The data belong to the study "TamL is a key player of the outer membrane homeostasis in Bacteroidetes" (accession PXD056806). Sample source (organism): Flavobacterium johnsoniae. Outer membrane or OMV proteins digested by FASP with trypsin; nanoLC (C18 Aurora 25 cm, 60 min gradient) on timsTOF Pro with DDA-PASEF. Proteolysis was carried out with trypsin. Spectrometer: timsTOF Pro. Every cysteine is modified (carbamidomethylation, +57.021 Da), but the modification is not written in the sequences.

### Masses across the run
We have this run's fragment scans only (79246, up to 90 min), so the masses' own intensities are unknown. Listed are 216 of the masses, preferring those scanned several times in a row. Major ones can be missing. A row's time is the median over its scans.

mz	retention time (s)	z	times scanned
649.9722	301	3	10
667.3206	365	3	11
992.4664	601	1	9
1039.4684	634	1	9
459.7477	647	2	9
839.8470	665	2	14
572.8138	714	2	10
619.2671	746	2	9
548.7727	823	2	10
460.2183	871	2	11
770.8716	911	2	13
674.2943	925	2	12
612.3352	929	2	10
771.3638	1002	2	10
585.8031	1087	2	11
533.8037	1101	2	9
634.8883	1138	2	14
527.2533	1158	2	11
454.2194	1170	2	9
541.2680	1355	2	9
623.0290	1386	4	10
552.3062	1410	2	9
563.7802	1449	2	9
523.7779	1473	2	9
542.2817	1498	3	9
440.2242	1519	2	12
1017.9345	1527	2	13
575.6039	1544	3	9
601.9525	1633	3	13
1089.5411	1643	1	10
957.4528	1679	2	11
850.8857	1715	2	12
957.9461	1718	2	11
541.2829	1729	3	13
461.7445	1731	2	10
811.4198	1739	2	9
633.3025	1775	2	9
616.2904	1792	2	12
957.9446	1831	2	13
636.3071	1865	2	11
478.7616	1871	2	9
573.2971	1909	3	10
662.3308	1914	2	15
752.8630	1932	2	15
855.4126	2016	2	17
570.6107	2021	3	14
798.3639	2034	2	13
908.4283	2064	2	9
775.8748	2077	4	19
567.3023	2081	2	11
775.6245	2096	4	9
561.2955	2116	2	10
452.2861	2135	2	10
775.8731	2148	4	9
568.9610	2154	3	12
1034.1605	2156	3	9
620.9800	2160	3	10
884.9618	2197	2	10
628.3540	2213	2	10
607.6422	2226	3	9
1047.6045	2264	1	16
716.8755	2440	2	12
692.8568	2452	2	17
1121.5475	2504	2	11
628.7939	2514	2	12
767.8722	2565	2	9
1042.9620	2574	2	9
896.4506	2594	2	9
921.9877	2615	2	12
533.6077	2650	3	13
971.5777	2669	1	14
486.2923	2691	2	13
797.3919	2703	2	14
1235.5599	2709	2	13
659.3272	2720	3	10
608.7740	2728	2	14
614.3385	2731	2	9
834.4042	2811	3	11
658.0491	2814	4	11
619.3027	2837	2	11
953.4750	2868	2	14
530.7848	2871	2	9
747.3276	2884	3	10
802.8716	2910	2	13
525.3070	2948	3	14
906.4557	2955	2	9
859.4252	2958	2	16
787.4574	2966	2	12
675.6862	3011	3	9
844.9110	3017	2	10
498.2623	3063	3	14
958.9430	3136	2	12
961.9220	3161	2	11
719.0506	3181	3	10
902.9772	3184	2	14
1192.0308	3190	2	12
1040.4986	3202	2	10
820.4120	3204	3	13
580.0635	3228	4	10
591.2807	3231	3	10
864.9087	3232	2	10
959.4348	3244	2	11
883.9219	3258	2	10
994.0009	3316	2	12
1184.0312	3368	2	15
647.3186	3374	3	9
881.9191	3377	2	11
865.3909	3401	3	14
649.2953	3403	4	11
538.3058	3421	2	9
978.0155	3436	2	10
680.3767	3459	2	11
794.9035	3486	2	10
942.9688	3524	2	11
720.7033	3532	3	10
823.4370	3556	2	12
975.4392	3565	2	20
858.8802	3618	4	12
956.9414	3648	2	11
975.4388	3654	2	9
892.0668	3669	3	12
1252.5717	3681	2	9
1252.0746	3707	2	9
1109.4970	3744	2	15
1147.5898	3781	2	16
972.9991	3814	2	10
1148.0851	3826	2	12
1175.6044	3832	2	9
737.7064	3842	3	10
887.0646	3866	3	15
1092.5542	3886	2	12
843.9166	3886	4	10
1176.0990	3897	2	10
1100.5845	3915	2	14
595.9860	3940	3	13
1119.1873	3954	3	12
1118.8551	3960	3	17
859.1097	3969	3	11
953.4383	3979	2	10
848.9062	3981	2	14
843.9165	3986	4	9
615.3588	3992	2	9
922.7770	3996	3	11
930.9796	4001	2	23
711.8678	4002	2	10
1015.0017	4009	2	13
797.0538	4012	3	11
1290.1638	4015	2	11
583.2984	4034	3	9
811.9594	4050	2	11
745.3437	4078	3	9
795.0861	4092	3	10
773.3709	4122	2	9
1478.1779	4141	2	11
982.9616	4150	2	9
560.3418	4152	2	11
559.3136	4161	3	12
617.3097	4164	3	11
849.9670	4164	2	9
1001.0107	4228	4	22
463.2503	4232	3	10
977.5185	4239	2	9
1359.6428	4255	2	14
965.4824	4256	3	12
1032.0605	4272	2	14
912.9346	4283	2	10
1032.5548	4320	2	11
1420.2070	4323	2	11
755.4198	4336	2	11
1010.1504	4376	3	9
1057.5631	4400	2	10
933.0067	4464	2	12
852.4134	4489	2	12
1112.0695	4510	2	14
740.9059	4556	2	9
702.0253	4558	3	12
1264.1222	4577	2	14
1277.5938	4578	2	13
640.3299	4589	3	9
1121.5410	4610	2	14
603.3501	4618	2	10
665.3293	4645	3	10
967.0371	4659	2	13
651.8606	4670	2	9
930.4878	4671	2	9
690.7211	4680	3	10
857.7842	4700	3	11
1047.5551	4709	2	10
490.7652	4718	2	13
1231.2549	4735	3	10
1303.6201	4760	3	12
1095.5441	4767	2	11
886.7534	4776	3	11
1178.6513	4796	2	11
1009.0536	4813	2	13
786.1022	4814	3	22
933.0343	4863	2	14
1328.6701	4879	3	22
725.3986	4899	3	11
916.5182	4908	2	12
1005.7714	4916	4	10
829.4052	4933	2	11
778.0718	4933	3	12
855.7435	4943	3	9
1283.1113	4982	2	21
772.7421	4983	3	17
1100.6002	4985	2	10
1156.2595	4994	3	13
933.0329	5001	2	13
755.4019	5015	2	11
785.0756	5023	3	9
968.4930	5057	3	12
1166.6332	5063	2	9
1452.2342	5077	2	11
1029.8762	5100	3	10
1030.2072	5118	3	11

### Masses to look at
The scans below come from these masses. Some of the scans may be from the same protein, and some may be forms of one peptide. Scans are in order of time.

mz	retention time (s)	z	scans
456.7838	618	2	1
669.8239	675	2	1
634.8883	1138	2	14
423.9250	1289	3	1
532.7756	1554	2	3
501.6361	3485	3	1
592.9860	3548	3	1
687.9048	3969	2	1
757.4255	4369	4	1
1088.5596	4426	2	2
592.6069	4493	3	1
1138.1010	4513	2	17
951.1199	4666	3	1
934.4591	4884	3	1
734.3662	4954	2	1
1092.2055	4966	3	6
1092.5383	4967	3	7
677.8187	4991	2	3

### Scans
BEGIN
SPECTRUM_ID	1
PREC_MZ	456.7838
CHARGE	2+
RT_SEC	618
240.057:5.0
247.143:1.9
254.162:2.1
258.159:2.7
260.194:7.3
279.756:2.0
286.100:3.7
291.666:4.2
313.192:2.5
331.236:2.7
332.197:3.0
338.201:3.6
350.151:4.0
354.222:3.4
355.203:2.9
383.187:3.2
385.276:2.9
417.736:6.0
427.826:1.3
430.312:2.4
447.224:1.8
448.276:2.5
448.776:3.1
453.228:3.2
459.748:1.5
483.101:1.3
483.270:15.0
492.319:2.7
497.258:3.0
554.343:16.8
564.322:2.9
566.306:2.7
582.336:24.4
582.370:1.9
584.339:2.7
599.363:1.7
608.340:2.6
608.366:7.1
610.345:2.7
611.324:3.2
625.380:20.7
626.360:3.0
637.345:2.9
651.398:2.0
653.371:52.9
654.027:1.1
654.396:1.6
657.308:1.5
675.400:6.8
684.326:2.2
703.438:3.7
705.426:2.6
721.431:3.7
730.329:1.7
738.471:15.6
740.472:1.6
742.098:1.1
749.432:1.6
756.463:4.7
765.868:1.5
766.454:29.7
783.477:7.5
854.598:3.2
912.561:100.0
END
Leading candidate: RPTQVALK
Probability: 75%
Alternative assignments: RPTQVAIK [20%]
Protein: Lipocalin-like domain-containing protein (SAMN05444388_103242, A0A1M5KWN4)
What each peak is under the best match:
m/z 260.194: y2
m/z 331.236: y3
m/z 756.463: y7
m/z 254.162: b2
m/z 355.203: b3
m/z 483.270: b4
m/z 582.336: b5
m/z 291.666: b5++
m/z 653.371: b6
m/z 766.454: b7
m/z 564.322: b5-H2O
m/z 749.432: b7-NH3
m/z 554.343: a5
m/z 625.380: a6
m/z 448.276: precursor-NH3++
m/z 912.561: precursor

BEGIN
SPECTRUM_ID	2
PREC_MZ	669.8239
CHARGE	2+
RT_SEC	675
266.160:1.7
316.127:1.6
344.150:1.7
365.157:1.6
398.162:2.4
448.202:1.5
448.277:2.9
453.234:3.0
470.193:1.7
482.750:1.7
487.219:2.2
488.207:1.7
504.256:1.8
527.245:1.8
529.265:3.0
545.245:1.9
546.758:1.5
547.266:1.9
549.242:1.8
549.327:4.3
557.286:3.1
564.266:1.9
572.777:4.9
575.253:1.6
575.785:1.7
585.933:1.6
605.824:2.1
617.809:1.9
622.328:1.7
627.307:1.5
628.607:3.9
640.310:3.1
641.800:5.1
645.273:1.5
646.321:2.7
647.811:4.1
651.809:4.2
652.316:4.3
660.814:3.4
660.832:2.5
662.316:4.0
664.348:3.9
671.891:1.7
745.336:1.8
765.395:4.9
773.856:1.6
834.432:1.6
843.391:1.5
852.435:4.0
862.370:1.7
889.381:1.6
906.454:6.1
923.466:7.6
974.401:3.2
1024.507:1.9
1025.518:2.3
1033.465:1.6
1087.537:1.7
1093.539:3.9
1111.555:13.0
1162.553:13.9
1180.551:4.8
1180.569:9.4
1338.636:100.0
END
Leading candidate: SAS(-h2o)STASTDTTLSK
Probability: 70%
Alternative assignments: SASS(-h2o)TASTDTTLSK [10%]; S(-h2o)ASSTASTDTTLSK [5%]; another sequence or form [15%]
Protein: Lipocalin-like domain-containing protein (SAMN05444388_103242, A0A1M5KWN4)
What each peak is under the best match:
m/z 448.277: y4
m/z 549.327: y5
m/z 664.348: y6
m/z 765.395: y7
m/z 852.435: y8
m/z 923.466: y9
m/z 1024.507: y10
m/z 1111.555: y11
m/z 1180.569: y12
m/z 487.219: b6
m/z 834.432: y8-H2O
m/z 906.454: y9-NH3
m/z 453.234: y9-H2O++
m/z 504.256: y10-NH3++
m/z 1093.539: y11-H2O
m/z 547.266: y11-H2O++
m/z 1162.553: y12-H2O
m/z 398.162: b5-H2O
m/z 974.401: b11-H2O
m/z 660.814: precursor-H2O++
m/z 1338.636: precursor
m/z 1025.518: y10 13C

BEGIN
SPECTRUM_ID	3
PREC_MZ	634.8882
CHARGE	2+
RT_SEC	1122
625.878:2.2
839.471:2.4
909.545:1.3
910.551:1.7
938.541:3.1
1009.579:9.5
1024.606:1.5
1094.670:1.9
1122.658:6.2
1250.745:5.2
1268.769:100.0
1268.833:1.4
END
Leading candidate: KLDRPTQVALK
Probability: 75%
Alternative assignments: KLDRPTQVAIK [15%]
Protein: Lipocalin-like domain-containing protein (SAMN05444388_103242, A0A1M5KWN4)
What each peak is under the best match:
m/z 839.471: b7
m/z 938.541: b8
m/z 1009.579: b9
m/z 1122.658: b10
m/z 910.551: a8
m/z 1094.670: a10
m/z 625.878: precursor-H2O++
m/z 1268.769: precursor

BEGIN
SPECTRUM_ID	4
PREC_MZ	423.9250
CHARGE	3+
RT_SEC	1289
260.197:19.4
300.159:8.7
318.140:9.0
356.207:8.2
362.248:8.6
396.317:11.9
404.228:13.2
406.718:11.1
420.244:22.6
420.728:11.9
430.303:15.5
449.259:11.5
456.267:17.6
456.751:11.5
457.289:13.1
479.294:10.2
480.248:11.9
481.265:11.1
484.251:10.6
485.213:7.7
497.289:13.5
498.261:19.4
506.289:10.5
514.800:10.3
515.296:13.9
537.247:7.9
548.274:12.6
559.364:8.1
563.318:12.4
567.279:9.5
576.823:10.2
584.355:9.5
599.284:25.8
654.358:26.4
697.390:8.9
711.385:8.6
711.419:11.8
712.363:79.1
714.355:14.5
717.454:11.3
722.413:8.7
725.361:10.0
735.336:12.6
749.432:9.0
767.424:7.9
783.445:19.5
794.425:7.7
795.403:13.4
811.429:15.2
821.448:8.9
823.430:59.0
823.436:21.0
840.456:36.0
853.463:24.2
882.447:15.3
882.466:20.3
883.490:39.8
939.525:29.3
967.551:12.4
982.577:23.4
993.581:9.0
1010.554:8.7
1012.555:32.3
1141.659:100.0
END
Leading candidate: KLDRPTQ(deam)VALK
Probability: 65%
Alternative assignments: KLDRPTQ(deam)VAIK [20%]; another sequence or form [15%]
Protein: Lipocalin-like domain-containing protein (SAMN05444388_103242, A0A1M5KWN4)
What each peak is under the best match:
m/z 260.197: y2
m/z 430.303: y4
m/z 514.800: y9++
m/z 1141.659: y10
m/z 711.419: b6
m/z 356.207: b6++
m/z 840.456: b7
m/z 420.728: b7++
m/z 939.525: b8
m/z 1010.554: b9
m/z 823.430: b7-NH3
m/z 484.251: RPTQ(deam) internal

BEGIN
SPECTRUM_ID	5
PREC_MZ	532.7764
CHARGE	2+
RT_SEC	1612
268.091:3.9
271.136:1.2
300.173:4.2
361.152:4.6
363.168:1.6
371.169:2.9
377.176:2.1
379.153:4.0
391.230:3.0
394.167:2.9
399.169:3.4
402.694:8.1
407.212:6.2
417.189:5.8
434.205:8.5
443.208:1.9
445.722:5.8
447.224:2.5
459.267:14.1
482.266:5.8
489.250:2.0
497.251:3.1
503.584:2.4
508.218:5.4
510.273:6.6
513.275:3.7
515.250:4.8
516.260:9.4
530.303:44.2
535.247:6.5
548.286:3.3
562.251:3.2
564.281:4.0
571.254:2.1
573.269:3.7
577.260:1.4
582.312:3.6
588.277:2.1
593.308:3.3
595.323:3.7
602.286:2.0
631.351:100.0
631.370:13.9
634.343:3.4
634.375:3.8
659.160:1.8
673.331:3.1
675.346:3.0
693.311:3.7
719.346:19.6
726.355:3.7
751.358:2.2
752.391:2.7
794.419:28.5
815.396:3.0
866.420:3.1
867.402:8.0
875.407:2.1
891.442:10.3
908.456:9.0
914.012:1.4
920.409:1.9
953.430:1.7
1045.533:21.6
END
Leading candidate: GVNYTAGLNR
Probability: 99%
Alternative assignments: -
Protein: 4-hydroxythreonine-4-phosphate dehydrogenase (Fjoh_0649, A5FM92)
What each peak is:
m/z 459.267: y4
m/z 530.303: y5
m/z 631.351: y6
m/z 794.419: y7
m/z 908.456: y8
m/z 271.136: b3
m/z 434.205: b4
m/z 535.247: b5
m/z 513.275: y5-NH3
m/z 891.442: y8-NH3
m/z 445.722: y8-H2O++
m/z 588.277: b6-H2O

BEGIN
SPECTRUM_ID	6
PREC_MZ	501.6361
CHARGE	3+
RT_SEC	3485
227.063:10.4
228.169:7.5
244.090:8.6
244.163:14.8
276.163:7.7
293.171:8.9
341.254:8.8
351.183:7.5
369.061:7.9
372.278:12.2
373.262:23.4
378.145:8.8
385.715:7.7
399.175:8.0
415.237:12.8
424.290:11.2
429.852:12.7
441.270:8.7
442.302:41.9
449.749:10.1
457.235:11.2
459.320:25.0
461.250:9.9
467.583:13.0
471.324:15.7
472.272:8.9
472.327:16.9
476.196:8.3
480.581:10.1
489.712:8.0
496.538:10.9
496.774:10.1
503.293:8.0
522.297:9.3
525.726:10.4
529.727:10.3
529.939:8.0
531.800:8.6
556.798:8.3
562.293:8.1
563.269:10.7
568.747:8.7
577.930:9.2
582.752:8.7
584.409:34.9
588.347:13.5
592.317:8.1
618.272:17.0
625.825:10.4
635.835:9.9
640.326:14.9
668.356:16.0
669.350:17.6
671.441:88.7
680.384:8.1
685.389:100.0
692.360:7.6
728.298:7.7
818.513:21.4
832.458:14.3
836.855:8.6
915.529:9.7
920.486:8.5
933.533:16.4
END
Leading candidate: KSLIQDFSIVKPK
Probability: 99%
Alternative assignments: -
Protein: 4-hydroxythreonine-4-phosphate dehydrogenase (Fjoh_0649, A5FM92)
What each peak is:
m/z 244.163: y2
m/z 471.324: y4
m/z 584.409: y5
m/z 671.441: y6
m/z 818.513: y7
m/z 933.533: y8
m/z 442.302: b4
m/z 685.389: b6
m/z 832.458: b7
m/z 915.529: y8-H2O
m/z 522.297: y9-H2O++
m/z 424.290: b4-H2O
m/z 668.356: b6-NH3
m/z 228.169: VK internal
m/z 244.090: QD internal
m/z 341.254: IVK internal

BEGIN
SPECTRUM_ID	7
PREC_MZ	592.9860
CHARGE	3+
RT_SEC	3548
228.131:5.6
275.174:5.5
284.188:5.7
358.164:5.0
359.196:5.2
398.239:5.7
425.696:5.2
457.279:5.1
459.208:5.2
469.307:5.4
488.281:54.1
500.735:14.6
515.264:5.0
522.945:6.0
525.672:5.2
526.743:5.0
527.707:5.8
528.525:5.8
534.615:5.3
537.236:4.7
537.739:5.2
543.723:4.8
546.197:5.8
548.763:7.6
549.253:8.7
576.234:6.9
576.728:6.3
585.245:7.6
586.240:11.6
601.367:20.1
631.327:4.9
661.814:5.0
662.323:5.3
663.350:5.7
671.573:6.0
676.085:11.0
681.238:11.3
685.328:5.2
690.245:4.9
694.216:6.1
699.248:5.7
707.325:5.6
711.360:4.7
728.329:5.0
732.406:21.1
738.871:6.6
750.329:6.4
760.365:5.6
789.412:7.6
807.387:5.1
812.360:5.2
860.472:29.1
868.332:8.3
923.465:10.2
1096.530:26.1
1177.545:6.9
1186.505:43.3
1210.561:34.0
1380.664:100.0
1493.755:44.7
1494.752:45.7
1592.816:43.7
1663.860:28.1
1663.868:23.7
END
Leading candidate: IAVLGLNPHCGDGGVIGK
Probability: 90%
Alternative assignments: -
Protein: 4-hydroxythreonine-4-phosphate dehydrogenase (Fjoh_0649, A5FM92)
What each peak is:
m/z 1096.530: y11
m/z 548.763: y11++
m/z 1210.561: y12
m/z 662.323: y13++
m/z 1380.664: y14
m/z 1493.755: y15
m/z 1592.816: y16
m/z 1663.860: y17
m/z 738.871: y15-NH3++
m/z 398.239: LGLN internal
m/z 1494.752: y15 13C

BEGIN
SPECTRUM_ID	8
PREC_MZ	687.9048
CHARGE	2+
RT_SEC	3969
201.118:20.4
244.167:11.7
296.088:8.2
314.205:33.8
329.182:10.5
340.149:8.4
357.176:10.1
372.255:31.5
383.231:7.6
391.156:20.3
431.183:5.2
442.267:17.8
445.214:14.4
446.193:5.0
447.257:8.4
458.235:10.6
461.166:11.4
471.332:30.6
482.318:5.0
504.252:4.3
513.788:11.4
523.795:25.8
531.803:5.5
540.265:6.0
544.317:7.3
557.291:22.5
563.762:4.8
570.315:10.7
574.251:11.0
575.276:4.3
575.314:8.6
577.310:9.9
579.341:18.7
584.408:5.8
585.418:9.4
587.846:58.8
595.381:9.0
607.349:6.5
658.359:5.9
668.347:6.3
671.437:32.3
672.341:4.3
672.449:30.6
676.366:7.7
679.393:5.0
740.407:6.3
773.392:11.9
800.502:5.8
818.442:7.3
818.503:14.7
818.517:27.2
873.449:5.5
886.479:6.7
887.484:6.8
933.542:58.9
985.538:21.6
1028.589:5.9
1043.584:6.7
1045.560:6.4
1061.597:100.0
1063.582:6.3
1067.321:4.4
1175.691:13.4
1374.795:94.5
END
Compared with scan 6, the neutral mass is about 128.09 Da lighter. The peaks in common include scan 6's y2, y4, y5, y6, y7 and y8. Moved by the same mass: that scan's b4 to 314.205 (b3 here), b6 to 557.291 (b5 here).
Leading candidate: SLIQDFSIVKPK
Probability: 99%
Alternative assignments: -
Protein: 4-hydroxythreonine-4-phosphate dehydrogenase (Fjoh_0649, A5FM92)
What each peak is:
m/z 244.167: y2
m/z 372.255: y3
m/z 471.332: y4
m/z 584.408: y5
m/z 671.437: y6
m/z 818.517: y7
m/z 933.542: y8
m/z 1061.597: y9
m/z 587.846: y10++
m/z 314.205: b3
m/z 442.267: b4
m/z 557.291: b5
m/z 800.502: y7-H2O
m/z 1043.584: y9-H2O
m/z 579.341: y10-NH3++
m/z 540.265: b5-NH3
m/z 773.392: b7-H2O
m/z 886.479: b8-H2O
m/z 985.538: b9-H2O
m/z 679.393: precursor-NH3++
m/z 1374.795: precursor
m/z 357.176: IQD internal
m/z 447.257: FSIV internal
m/z 887.484: b8-H2O 13C

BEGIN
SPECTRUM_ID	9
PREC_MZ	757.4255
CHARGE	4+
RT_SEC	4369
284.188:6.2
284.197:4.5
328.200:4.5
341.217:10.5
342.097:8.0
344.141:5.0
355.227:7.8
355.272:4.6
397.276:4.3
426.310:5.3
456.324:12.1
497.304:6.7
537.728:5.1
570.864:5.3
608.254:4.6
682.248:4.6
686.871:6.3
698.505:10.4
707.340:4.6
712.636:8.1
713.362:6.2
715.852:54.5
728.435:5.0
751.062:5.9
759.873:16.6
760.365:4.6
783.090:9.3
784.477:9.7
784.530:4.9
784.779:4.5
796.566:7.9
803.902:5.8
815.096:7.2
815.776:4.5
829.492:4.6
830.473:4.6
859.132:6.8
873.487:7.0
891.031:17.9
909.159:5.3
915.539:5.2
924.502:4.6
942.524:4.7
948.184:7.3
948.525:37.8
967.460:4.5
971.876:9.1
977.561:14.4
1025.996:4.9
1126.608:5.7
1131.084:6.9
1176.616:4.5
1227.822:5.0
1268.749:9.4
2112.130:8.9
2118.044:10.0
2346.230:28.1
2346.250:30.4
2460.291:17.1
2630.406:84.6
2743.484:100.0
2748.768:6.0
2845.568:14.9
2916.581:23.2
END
Against scan 7, this peptide measures about 1249.74 Da heavier. Moved by the same mass: that scan's y11 to 2346.250 (y22 here), y12 to 2460.291 (y23 here), y14 to 2630.406 (y25 here), y15 to 2743.484 (y26 here).
Leading candidate: IAVLGLNPHCGDGGVIGKEDDLVLKPVLK
Probability: 90%
Alternative assignments: -
Protein: 4-hydroxythreonine-4-phosphate dehydrogenase (Fjoh_0649, A5FM92)
What each peak is:
m/z 456.324: y4
m/z 796.566: y7
m/z 1268.749: y11
m/z 2112.130: y20
m/z 2346.250: y22
m/z 2460.291: y23
m/z 2630.406: y25
m/z 2743.484: y26
m/z 948.184: y27+++
m/z 971.876: y28+++
m/z 284.197: b3
m/z 397.276: b4
m/z 915.539: b9
m/z 2118.044: b21
m/z 815.096: b24+++
m/z 341.217: AVLG internal

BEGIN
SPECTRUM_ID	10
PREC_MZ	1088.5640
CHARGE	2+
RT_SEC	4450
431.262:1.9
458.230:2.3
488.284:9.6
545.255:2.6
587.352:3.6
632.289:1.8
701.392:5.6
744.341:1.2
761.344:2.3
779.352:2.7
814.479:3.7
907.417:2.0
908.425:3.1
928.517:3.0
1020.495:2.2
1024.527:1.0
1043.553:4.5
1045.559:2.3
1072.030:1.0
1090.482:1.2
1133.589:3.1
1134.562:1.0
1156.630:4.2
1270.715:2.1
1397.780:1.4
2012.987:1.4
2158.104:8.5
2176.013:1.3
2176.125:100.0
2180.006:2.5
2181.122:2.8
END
Leading candidate: AGVTESSFQLIDNINVGGQVK
Probability: 99%
Alternative assignments: -
Protein: Lipocalin-like domain-containing protein (SAMN05444388_103242, A0A1M5KWN4)
What each peak is:
m/z 431.262: y4
m/z 488.284: y5
m/z 587.352: y6
m/z 701.392: y7
m/z 814.479: y8
m/z 928.517: y9
m/z 1043.553: y10
m/z 1156.630: y11
m/z 1397.780: y13
m/z 1024.527: y19++
m/z 458.230: b5
m/z 545.255: b6
m/z 632.289: b7
m/z 779.352: b8
m/z 907.417: b9
m/z 1020.495: b10
m/z 1133.589: b11
m/z 761.344: b8-H2O
m/z 2012.987: b20-NH3
m/z 2176.125: precursor

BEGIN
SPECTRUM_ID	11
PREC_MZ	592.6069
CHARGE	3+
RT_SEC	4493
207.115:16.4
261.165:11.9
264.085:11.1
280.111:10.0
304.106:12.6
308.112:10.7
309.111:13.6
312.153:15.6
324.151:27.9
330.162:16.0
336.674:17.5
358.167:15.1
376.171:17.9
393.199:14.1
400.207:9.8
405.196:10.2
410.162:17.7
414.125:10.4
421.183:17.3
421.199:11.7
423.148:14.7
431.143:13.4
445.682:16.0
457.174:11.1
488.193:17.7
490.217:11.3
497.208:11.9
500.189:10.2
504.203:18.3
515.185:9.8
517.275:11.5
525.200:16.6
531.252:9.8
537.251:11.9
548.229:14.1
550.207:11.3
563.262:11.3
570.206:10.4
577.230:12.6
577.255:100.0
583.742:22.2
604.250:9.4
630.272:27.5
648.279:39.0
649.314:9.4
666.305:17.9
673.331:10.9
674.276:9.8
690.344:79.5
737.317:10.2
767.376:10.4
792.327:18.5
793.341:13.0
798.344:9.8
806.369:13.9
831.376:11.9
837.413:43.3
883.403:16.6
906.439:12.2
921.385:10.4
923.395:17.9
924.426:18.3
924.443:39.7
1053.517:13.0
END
Leading candidate: CFIGSTWSFISN(deam)NNK
Probability: 45%
Alternative assignments: CFIGSTWSFISNNN(deam)K [30%]; CFIGSTWSFISNN(deam)NK [20%]
Protein: Lipocalin-like domain-containing protein (SAMN05444388_103242, A0A1M5KWN4)
What each peak is under the best match:
m/z 490.217: y4
m/z 577.255: y5
m/z 690.344: y6
m/z 837.413: y7
m/z 924.443: y8
m/z 308.112: b2
m/z 421.183: b3
m/z 666.305: b6
m/z 358.167: y3-NH3
m/z 336.674: y6-H2O++
m/z 906.439: y8-H2O
m/z 648.279: b6-H2O
m/z 921.385: b8-H2O
m/z 280.111: a2
m/z 393.199: a3

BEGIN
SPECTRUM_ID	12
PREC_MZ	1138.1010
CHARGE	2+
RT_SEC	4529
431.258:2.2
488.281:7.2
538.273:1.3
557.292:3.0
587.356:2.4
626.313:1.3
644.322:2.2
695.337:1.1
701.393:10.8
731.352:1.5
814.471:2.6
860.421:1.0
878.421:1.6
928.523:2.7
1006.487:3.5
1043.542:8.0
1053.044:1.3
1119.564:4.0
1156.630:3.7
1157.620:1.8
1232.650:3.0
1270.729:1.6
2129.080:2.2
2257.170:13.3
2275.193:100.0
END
Compared with scan 10, this peptide measures about 99.07 Da heavier. The peaks in common include that scan's y4, y5, y6, y7, y8, y9, y10 and y11. Shifted by that mass: scan 10's b5 to 557.292 (b6 here), b6 to 644.322 (b7 here), b7 to 731.352 (b8 here), b8 to 878.421 (b9 here), b9 to 1006.487 (b10 here).
Leading candidate: VAGVTESSFQLIDNINVGGQVK
Probability: 99%
Alternative assignments: -
Protein: Lipocalin-like domain-containing protein (SAMN05444388_103242, A0A1M5KWN4)
What each peak is:
m/z 431.258: y4
m/z 488.281: y5
m/z 587.356: y6
m/z 701.393: y7
m/z 814.471: y8
m/z 928.523: y9
m/z 1043.542: y10
m/z 1156.630: y11
m/z 1053.044: y20++
m/z 557.292: b6
m/z 644.322: b7
m/z 731.352: b8
m/z 878.421: b9
m/z 1006.487: b10
m/z 1119.564: b11
m/z 1232.650: b12
m/z 2129.080: b21
m/z 626.313: b7-H2O
m/z 860.421: b9-H2O
m/z 2275.193: precursor

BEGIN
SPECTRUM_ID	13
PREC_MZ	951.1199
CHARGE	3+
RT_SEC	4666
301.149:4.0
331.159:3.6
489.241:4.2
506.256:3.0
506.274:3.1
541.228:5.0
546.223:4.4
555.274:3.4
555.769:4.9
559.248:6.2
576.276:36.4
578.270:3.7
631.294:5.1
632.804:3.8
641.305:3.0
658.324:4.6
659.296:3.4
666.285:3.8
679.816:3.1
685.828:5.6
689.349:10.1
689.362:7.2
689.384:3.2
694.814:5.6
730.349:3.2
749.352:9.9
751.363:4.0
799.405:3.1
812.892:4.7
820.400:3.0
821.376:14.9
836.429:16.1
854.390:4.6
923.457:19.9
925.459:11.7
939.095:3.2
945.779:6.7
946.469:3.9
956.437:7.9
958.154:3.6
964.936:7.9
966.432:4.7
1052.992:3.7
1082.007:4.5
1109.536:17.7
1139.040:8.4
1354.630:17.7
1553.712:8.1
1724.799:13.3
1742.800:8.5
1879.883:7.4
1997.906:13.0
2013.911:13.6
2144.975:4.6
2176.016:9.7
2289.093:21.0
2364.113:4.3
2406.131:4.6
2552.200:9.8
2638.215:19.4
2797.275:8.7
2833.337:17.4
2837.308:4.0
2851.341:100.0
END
Leading candidate: VNSFDLADSKCFIGSTWSFISNNNK
Probability: 99%
Alternative assignments: -
Protein: Lipocalin-like domain-containing protein (SAMN05444388_103242, A0A1M5KWN4)
What each peak is:
m/z 489.241: y4
m/z 576.276: y5
m/z 689.362: y6
m/z 836.429: y7
m/z 923.457: y8
m/z 1109.536: y9
m/z 555.274: y9++
m/z 1354.630: y12
m/z 1052.992: y18++
m/z 2176.016: y19
m/z 2289.093: y20
m/z 2638.215: y23
m/z 301.149: b3
m/z 749.352: b13++
m/z 821.376: b15++
m/z 1742.800: b16
m/z 964.936: b17++
m/z 1082.007: b19++
m/z 559.248: y5-NH3
m/z 546.223: b5-NH3
m/z 658.324: b6-H2O
m/z 659.296: b6-NH3
m/z 730.349: b7-NH3
m/z 1724.799: b16-H2O
m/z 956.437: b17-NH3++
m/z 1997.906: b18-H2O
m/z 2144.975: b19-H2O
m/z 2851.341: precursor
m/z 331.159: DSK internal

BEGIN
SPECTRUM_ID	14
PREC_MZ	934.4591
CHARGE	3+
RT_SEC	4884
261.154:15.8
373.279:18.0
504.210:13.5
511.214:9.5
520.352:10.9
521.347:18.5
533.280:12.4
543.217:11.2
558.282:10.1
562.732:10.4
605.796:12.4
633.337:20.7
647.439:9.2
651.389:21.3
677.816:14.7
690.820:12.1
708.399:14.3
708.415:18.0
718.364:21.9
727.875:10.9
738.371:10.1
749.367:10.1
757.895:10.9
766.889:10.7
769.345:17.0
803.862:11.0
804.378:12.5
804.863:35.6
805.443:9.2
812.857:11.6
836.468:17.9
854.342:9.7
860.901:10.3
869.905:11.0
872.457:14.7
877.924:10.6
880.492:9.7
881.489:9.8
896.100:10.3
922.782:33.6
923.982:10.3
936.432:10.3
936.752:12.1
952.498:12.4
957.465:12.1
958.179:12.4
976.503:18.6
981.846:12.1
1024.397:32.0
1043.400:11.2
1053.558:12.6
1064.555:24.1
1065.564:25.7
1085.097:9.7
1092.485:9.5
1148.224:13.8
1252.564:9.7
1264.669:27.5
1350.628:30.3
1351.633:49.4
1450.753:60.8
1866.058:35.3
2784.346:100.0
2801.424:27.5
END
Leading candidate: TSPSCTSFSSPIVWSINNQGMFILK
Probability: 90%
Alternative assignments: -
Protein: Lipocalin-like domain-containing protein (SAMN05444388_103242, A0A1M5KWN4)
What each peak is:
m/z 373.279: y3
m/z 520.352: y4
m/z 651.389: y5
m/z 708.415: y6
m/z 836.468: y7
m/z 1064.555: y9
m/z 1264.669: y11
m/z 1450.753: y12
m/z 880.492: y15++
m/z 923.982: y16++
m/z 1252.564: b12
m/z 1351.633: b13
m/z 766.889: y13-NH3++
m/z 1024.397: b10-H2O
m/z 1065.564: y9 13C

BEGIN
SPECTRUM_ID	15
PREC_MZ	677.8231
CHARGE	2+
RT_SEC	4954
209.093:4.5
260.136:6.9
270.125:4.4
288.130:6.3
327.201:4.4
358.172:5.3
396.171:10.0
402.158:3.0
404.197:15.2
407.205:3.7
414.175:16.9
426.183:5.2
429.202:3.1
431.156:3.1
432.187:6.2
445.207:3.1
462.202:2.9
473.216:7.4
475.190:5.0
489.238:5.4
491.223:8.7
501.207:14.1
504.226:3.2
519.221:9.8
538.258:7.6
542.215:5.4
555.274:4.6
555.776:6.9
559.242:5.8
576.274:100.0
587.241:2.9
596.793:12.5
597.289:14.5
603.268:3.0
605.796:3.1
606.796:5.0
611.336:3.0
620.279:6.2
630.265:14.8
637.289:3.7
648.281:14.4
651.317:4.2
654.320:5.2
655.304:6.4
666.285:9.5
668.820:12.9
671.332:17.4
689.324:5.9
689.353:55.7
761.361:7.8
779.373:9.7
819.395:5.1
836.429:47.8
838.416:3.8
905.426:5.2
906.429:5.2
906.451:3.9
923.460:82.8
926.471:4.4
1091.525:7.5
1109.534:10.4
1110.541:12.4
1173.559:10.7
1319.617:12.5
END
Relative to scan 13, this peptide measures about 1496.71 Da lighter. Shared peaks include that scan's y4, y5, y6, y7, y8, y9 and y9++.
Leading candidate: GSTWSFISNNNK
Probability: 99%
Alternative assignments: -
Protein: Lipocalin-like domain-containing protein (SAMN05444388_103242, A0A1M5KWN4)
What each peak is:
m/z 489.238: y4
m/z 576.274: y5
m/z 689.353: y6
m/z 836.429: y7
m/z 923.460: y8
m/z 1109.534: y9
m/z 555.274: y9++
m/z 605.796: y10++
m/z 432.187: b4
m/z 519.221: b5
m/z 666.285: b6
m/z 779.373: b7
m/z 358.172: y3-NH3
m/z 559.242: y5-NH3
m/z 819.395: y7-NH3
m/z 906.429: y8-NH3
m/z 1091.525: y9-H2O
m/z 596.793: y10-H2O++
m/z 597.289: y10-NH3++
m/z 414.175: b4-H2O
m/z 501.207: b5-H2O
m/z 648.281: b6-H2O
m/z 761.361: b7-H2O
m/z 491.223: a5
m/z 668.820: precursor-H2O++
m/z 1110.541: y9 13C

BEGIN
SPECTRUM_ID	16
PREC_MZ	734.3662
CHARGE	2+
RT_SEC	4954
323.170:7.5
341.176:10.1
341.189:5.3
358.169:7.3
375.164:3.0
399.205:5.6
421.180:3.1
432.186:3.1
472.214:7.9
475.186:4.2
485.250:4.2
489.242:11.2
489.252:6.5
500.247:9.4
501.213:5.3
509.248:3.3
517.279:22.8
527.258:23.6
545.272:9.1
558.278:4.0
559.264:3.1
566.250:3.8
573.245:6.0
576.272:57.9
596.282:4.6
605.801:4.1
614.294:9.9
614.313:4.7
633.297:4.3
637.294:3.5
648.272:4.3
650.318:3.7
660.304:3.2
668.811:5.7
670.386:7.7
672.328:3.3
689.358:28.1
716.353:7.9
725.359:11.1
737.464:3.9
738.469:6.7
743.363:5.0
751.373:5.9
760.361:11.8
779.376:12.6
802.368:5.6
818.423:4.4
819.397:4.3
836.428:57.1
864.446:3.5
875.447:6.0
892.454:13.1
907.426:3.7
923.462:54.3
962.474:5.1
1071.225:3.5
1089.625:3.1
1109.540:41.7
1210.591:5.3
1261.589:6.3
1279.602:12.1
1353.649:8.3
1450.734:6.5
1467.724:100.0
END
Relative to scan 15, the neutral mass is about 113.09 Da heavier. Shared peaks include that scan's y4, y5, y6, y7, y8, y9 and y10++. Moved by the same mass: that scan's b4 to 545.272 (b5 here), b6 to 779.376 (b7 here), b7 to 892.454 (b8 here).
Leading candidate: IGSTWSFISNNNK
Probability: 99%
Alternative assignments: -
Protein: Lipocalin-like domain-containing protein (SAMN05444388_103242, A0A1M5KWN4)
What each peak is:
m/z 489.242: y4
m/z 576.272: y5
m/z 689.358: y6
m/z 836.428: y7
m/z 923.462: y8
m/z 1109.540: y9
m/z 1210.591: y10
m/z 605.801: y10++
m/z 545.272: b5
m/z 779.376: b7
m/z 892.454: b8
m/z 358.169: y3-NH3
m/z 472.214: y4-NH3
m/z 672.328: y6-NH3
m/z 818.423: y7-H2O
m/z 819.397: y7-NH3
m/z 1279.602: y11-H2O
m/z 668.811: y12-H2O++
m/z 527.258: b5-H2O
m/z 614.294: b6-H2O
m/z 517.279: a5
m/z 725.359: precursor-H2O++
m/z 1467.724: precursor
m/z 375.164: STW internal
m/z 432.186: GSTW internal

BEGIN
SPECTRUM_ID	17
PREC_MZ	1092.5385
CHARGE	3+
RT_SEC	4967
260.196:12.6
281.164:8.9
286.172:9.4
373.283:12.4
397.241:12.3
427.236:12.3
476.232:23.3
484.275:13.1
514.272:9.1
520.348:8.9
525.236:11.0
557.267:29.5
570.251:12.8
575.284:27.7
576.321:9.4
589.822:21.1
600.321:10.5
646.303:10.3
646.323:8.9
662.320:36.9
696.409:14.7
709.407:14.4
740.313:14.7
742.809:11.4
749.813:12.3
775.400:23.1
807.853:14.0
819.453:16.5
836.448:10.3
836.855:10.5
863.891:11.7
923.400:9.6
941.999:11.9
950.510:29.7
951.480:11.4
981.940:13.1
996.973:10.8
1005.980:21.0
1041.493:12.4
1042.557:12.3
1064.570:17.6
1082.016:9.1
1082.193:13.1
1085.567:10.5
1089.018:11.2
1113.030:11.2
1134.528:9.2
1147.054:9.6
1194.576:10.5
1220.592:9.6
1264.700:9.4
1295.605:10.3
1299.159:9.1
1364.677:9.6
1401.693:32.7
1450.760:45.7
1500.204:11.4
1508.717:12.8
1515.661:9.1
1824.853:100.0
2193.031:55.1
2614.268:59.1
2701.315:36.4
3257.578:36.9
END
Leading candidate: GTMALTSPSCTSFSSPIVWSINNQGMFILK isolated at M+1
Probability: 80%
Alternative assignments: another sequence or form [20%]
Protein: Lipocalin-like domain-containing protein (SAMN05444388_103242, A0A1M5KWN4), if the peptide is right
What each peak is:
m/z 260.196: y2
m/z 373.283: y3
m/z 520.348: y4
m/z 950.510: y8
m/z 1064.570: y9
m/z 1450.760: y12
m/z 775.400: y13++
m/z 575.284: b6
m/z 662.320: b7
m/z 1515.661: b15
m/z 1824.853: b18
m/z 819.453: y7-NH3
m/z 557.267: b6-H2O
m/z 2193.031: b21-H2O
m/z 696.409: PIVWSI internal

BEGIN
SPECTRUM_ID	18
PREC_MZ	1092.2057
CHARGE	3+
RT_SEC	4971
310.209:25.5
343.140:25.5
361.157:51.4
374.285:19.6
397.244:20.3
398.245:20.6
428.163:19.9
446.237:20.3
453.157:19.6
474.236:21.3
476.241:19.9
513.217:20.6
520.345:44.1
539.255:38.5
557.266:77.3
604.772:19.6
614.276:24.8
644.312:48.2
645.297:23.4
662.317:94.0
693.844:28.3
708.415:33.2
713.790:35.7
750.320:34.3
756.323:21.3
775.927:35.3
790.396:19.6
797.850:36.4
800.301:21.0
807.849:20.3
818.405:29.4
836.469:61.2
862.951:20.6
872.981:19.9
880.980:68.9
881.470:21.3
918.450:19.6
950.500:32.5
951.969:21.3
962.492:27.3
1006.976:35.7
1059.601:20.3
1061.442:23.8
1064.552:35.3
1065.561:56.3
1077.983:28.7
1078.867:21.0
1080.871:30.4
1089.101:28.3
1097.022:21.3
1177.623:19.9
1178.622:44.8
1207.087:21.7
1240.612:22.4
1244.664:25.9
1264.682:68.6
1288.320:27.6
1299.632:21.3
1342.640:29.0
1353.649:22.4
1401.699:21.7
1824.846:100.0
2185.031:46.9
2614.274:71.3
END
Compared with scan 14, the neutral mass is about 473.24 Da heavier. Shared peaks include scan 14's y4, y6, y7, y9 and y11. Shifted by that mass: scan 14's b13 to 1824.846 (b18 here).
Leading candidate: GTMALTSPSCTSFSSPIVWSINNQGMFILK
Probability: 90%
Alternative assignments: -
Protein: Lipocalin-like domain-containing protein (SAMN05444388_103242, A0A1M5KWN4)
What each peak is:
m/z 520.345: y4
m/z 708.415: y6
m/z 836.469: y7
m/z 950.500: y8
m/z 1064.552: y9
m/z 1177.623: y10
m/z 1264.682: y11
m/z 361.157: b4
m/z 474.236: b5
m/z 662.317: b7
m/z 1824.846: b18
m/z 343.140: b4-H2O
m/z 557.266: b6-H2O
m/z 644.312: b7-H2O
m/z 397.244: SPIV internal

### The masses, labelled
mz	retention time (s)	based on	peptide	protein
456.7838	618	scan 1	RPTQVALK (I or L uncertain)	Lipocalin-like domain-containing protein (A0A1M5KWN4)
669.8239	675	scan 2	SAS(-h2o)STASTDTTLSK (site uncertain)	Lipocalin-like domain-containing protein (A0A1M5KWN4)
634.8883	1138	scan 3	KLDRPTQVALK (I or L uncertain)	Lipocalin-like domain-containing protein (A0A1M5KWN4)
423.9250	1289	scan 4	KLDRPTQ(deam)VALK (I or L uncertain)	Lipocalin-like domain-containing protein (A0A1M5KWN4)
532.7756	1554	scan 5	GVNYTAGLNR	4-hydroxythreonine-4-phosphate dehydrogenase (A5FM92)
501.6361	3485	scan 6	KSLIQDFSIVKPK	4-hydroxythreonine-4-phosphate dehydrogenase (A5FM92)
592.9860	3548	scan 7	IAVLGLNPHCGDGGVIGK	4-hydroxythreonine-4-phosphate dehydrogenase (A5FM92)
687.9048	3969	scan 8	SLIQDFSIVKPK	4-hydroxythreonine-4-phosphate dehydrogenase (A5FM92)
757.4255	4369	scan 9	IAVLGLNPHCGDGGVIGKEDDLVLKPVLK	4-hydroxythreonine-4-phosphate dehydrogenase (A5FM92)
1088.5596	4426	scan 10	AGVTESSFQLIDNINVGGQVK	Lipocalin-like domain-containing protein (A0A1M5KWN4)
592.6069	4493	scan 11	CFIGSTWSFISN(deam)NNK (site uncertain)	Lipocalin-like domain-containing protein (A0A1M5KWN4)
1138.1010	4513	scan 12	VAGVTESSFQLIDNINVGGQVK	Lipocalin-like domain-containing protein (A0A1M5KWN4)
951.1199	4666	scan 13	VNSFDLADSKCFIGSTWSFISNNNK	Lipocalin-like domain-containing protein (A0A1M5KWN4)
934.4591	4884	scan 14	TSPSCTSFSSPIVWSINNQGMFILK	Lipocalin-like domain-containing protein (A0A1M5KWN4)
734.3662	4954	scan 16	IGSTWSFISNNNK	Lipocalin-like domain-containing protein (A0A1M5KWN4)
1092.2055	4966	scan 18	GTMALTSPSCTSFSSPIVWSINNQGMFILK	Lipocalin-like domain-containing protein (A0A1M5KWN4)
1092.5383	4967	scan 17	GTMALTSPSCTSFSSPIVWSINNQGMFILK isolated at M+1 (uncertain)	Lipocalin-like domain-containing protein (A0A1M5KWN4), if the peptide is right
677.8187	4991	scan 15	GSTWSFISNNNK	Lipocalin-like domain-containing protein (A0A1M5KWN4)

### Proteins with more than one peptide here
- Scans 1, 2, 3, 4, 10, 11, 12, 13, 14, 15, 16 and 18: 11 peptides of Lipocalin-like domain-containing protein (SAMN05444388_103242, A0A1M5KWN4). These scans cover residues 19-43, 61-115 and 134-155 of its 165 residues. Scan 17 may belong here too.
- Scans 5, 6, 7, 8 and 9: 5 peptides of 4-hydroxythreonine-4-phosphate dehydrogenase (Fjoh_0649, A5FM92). These scans cover residues 193-234 and 284-293 of its 349 residues.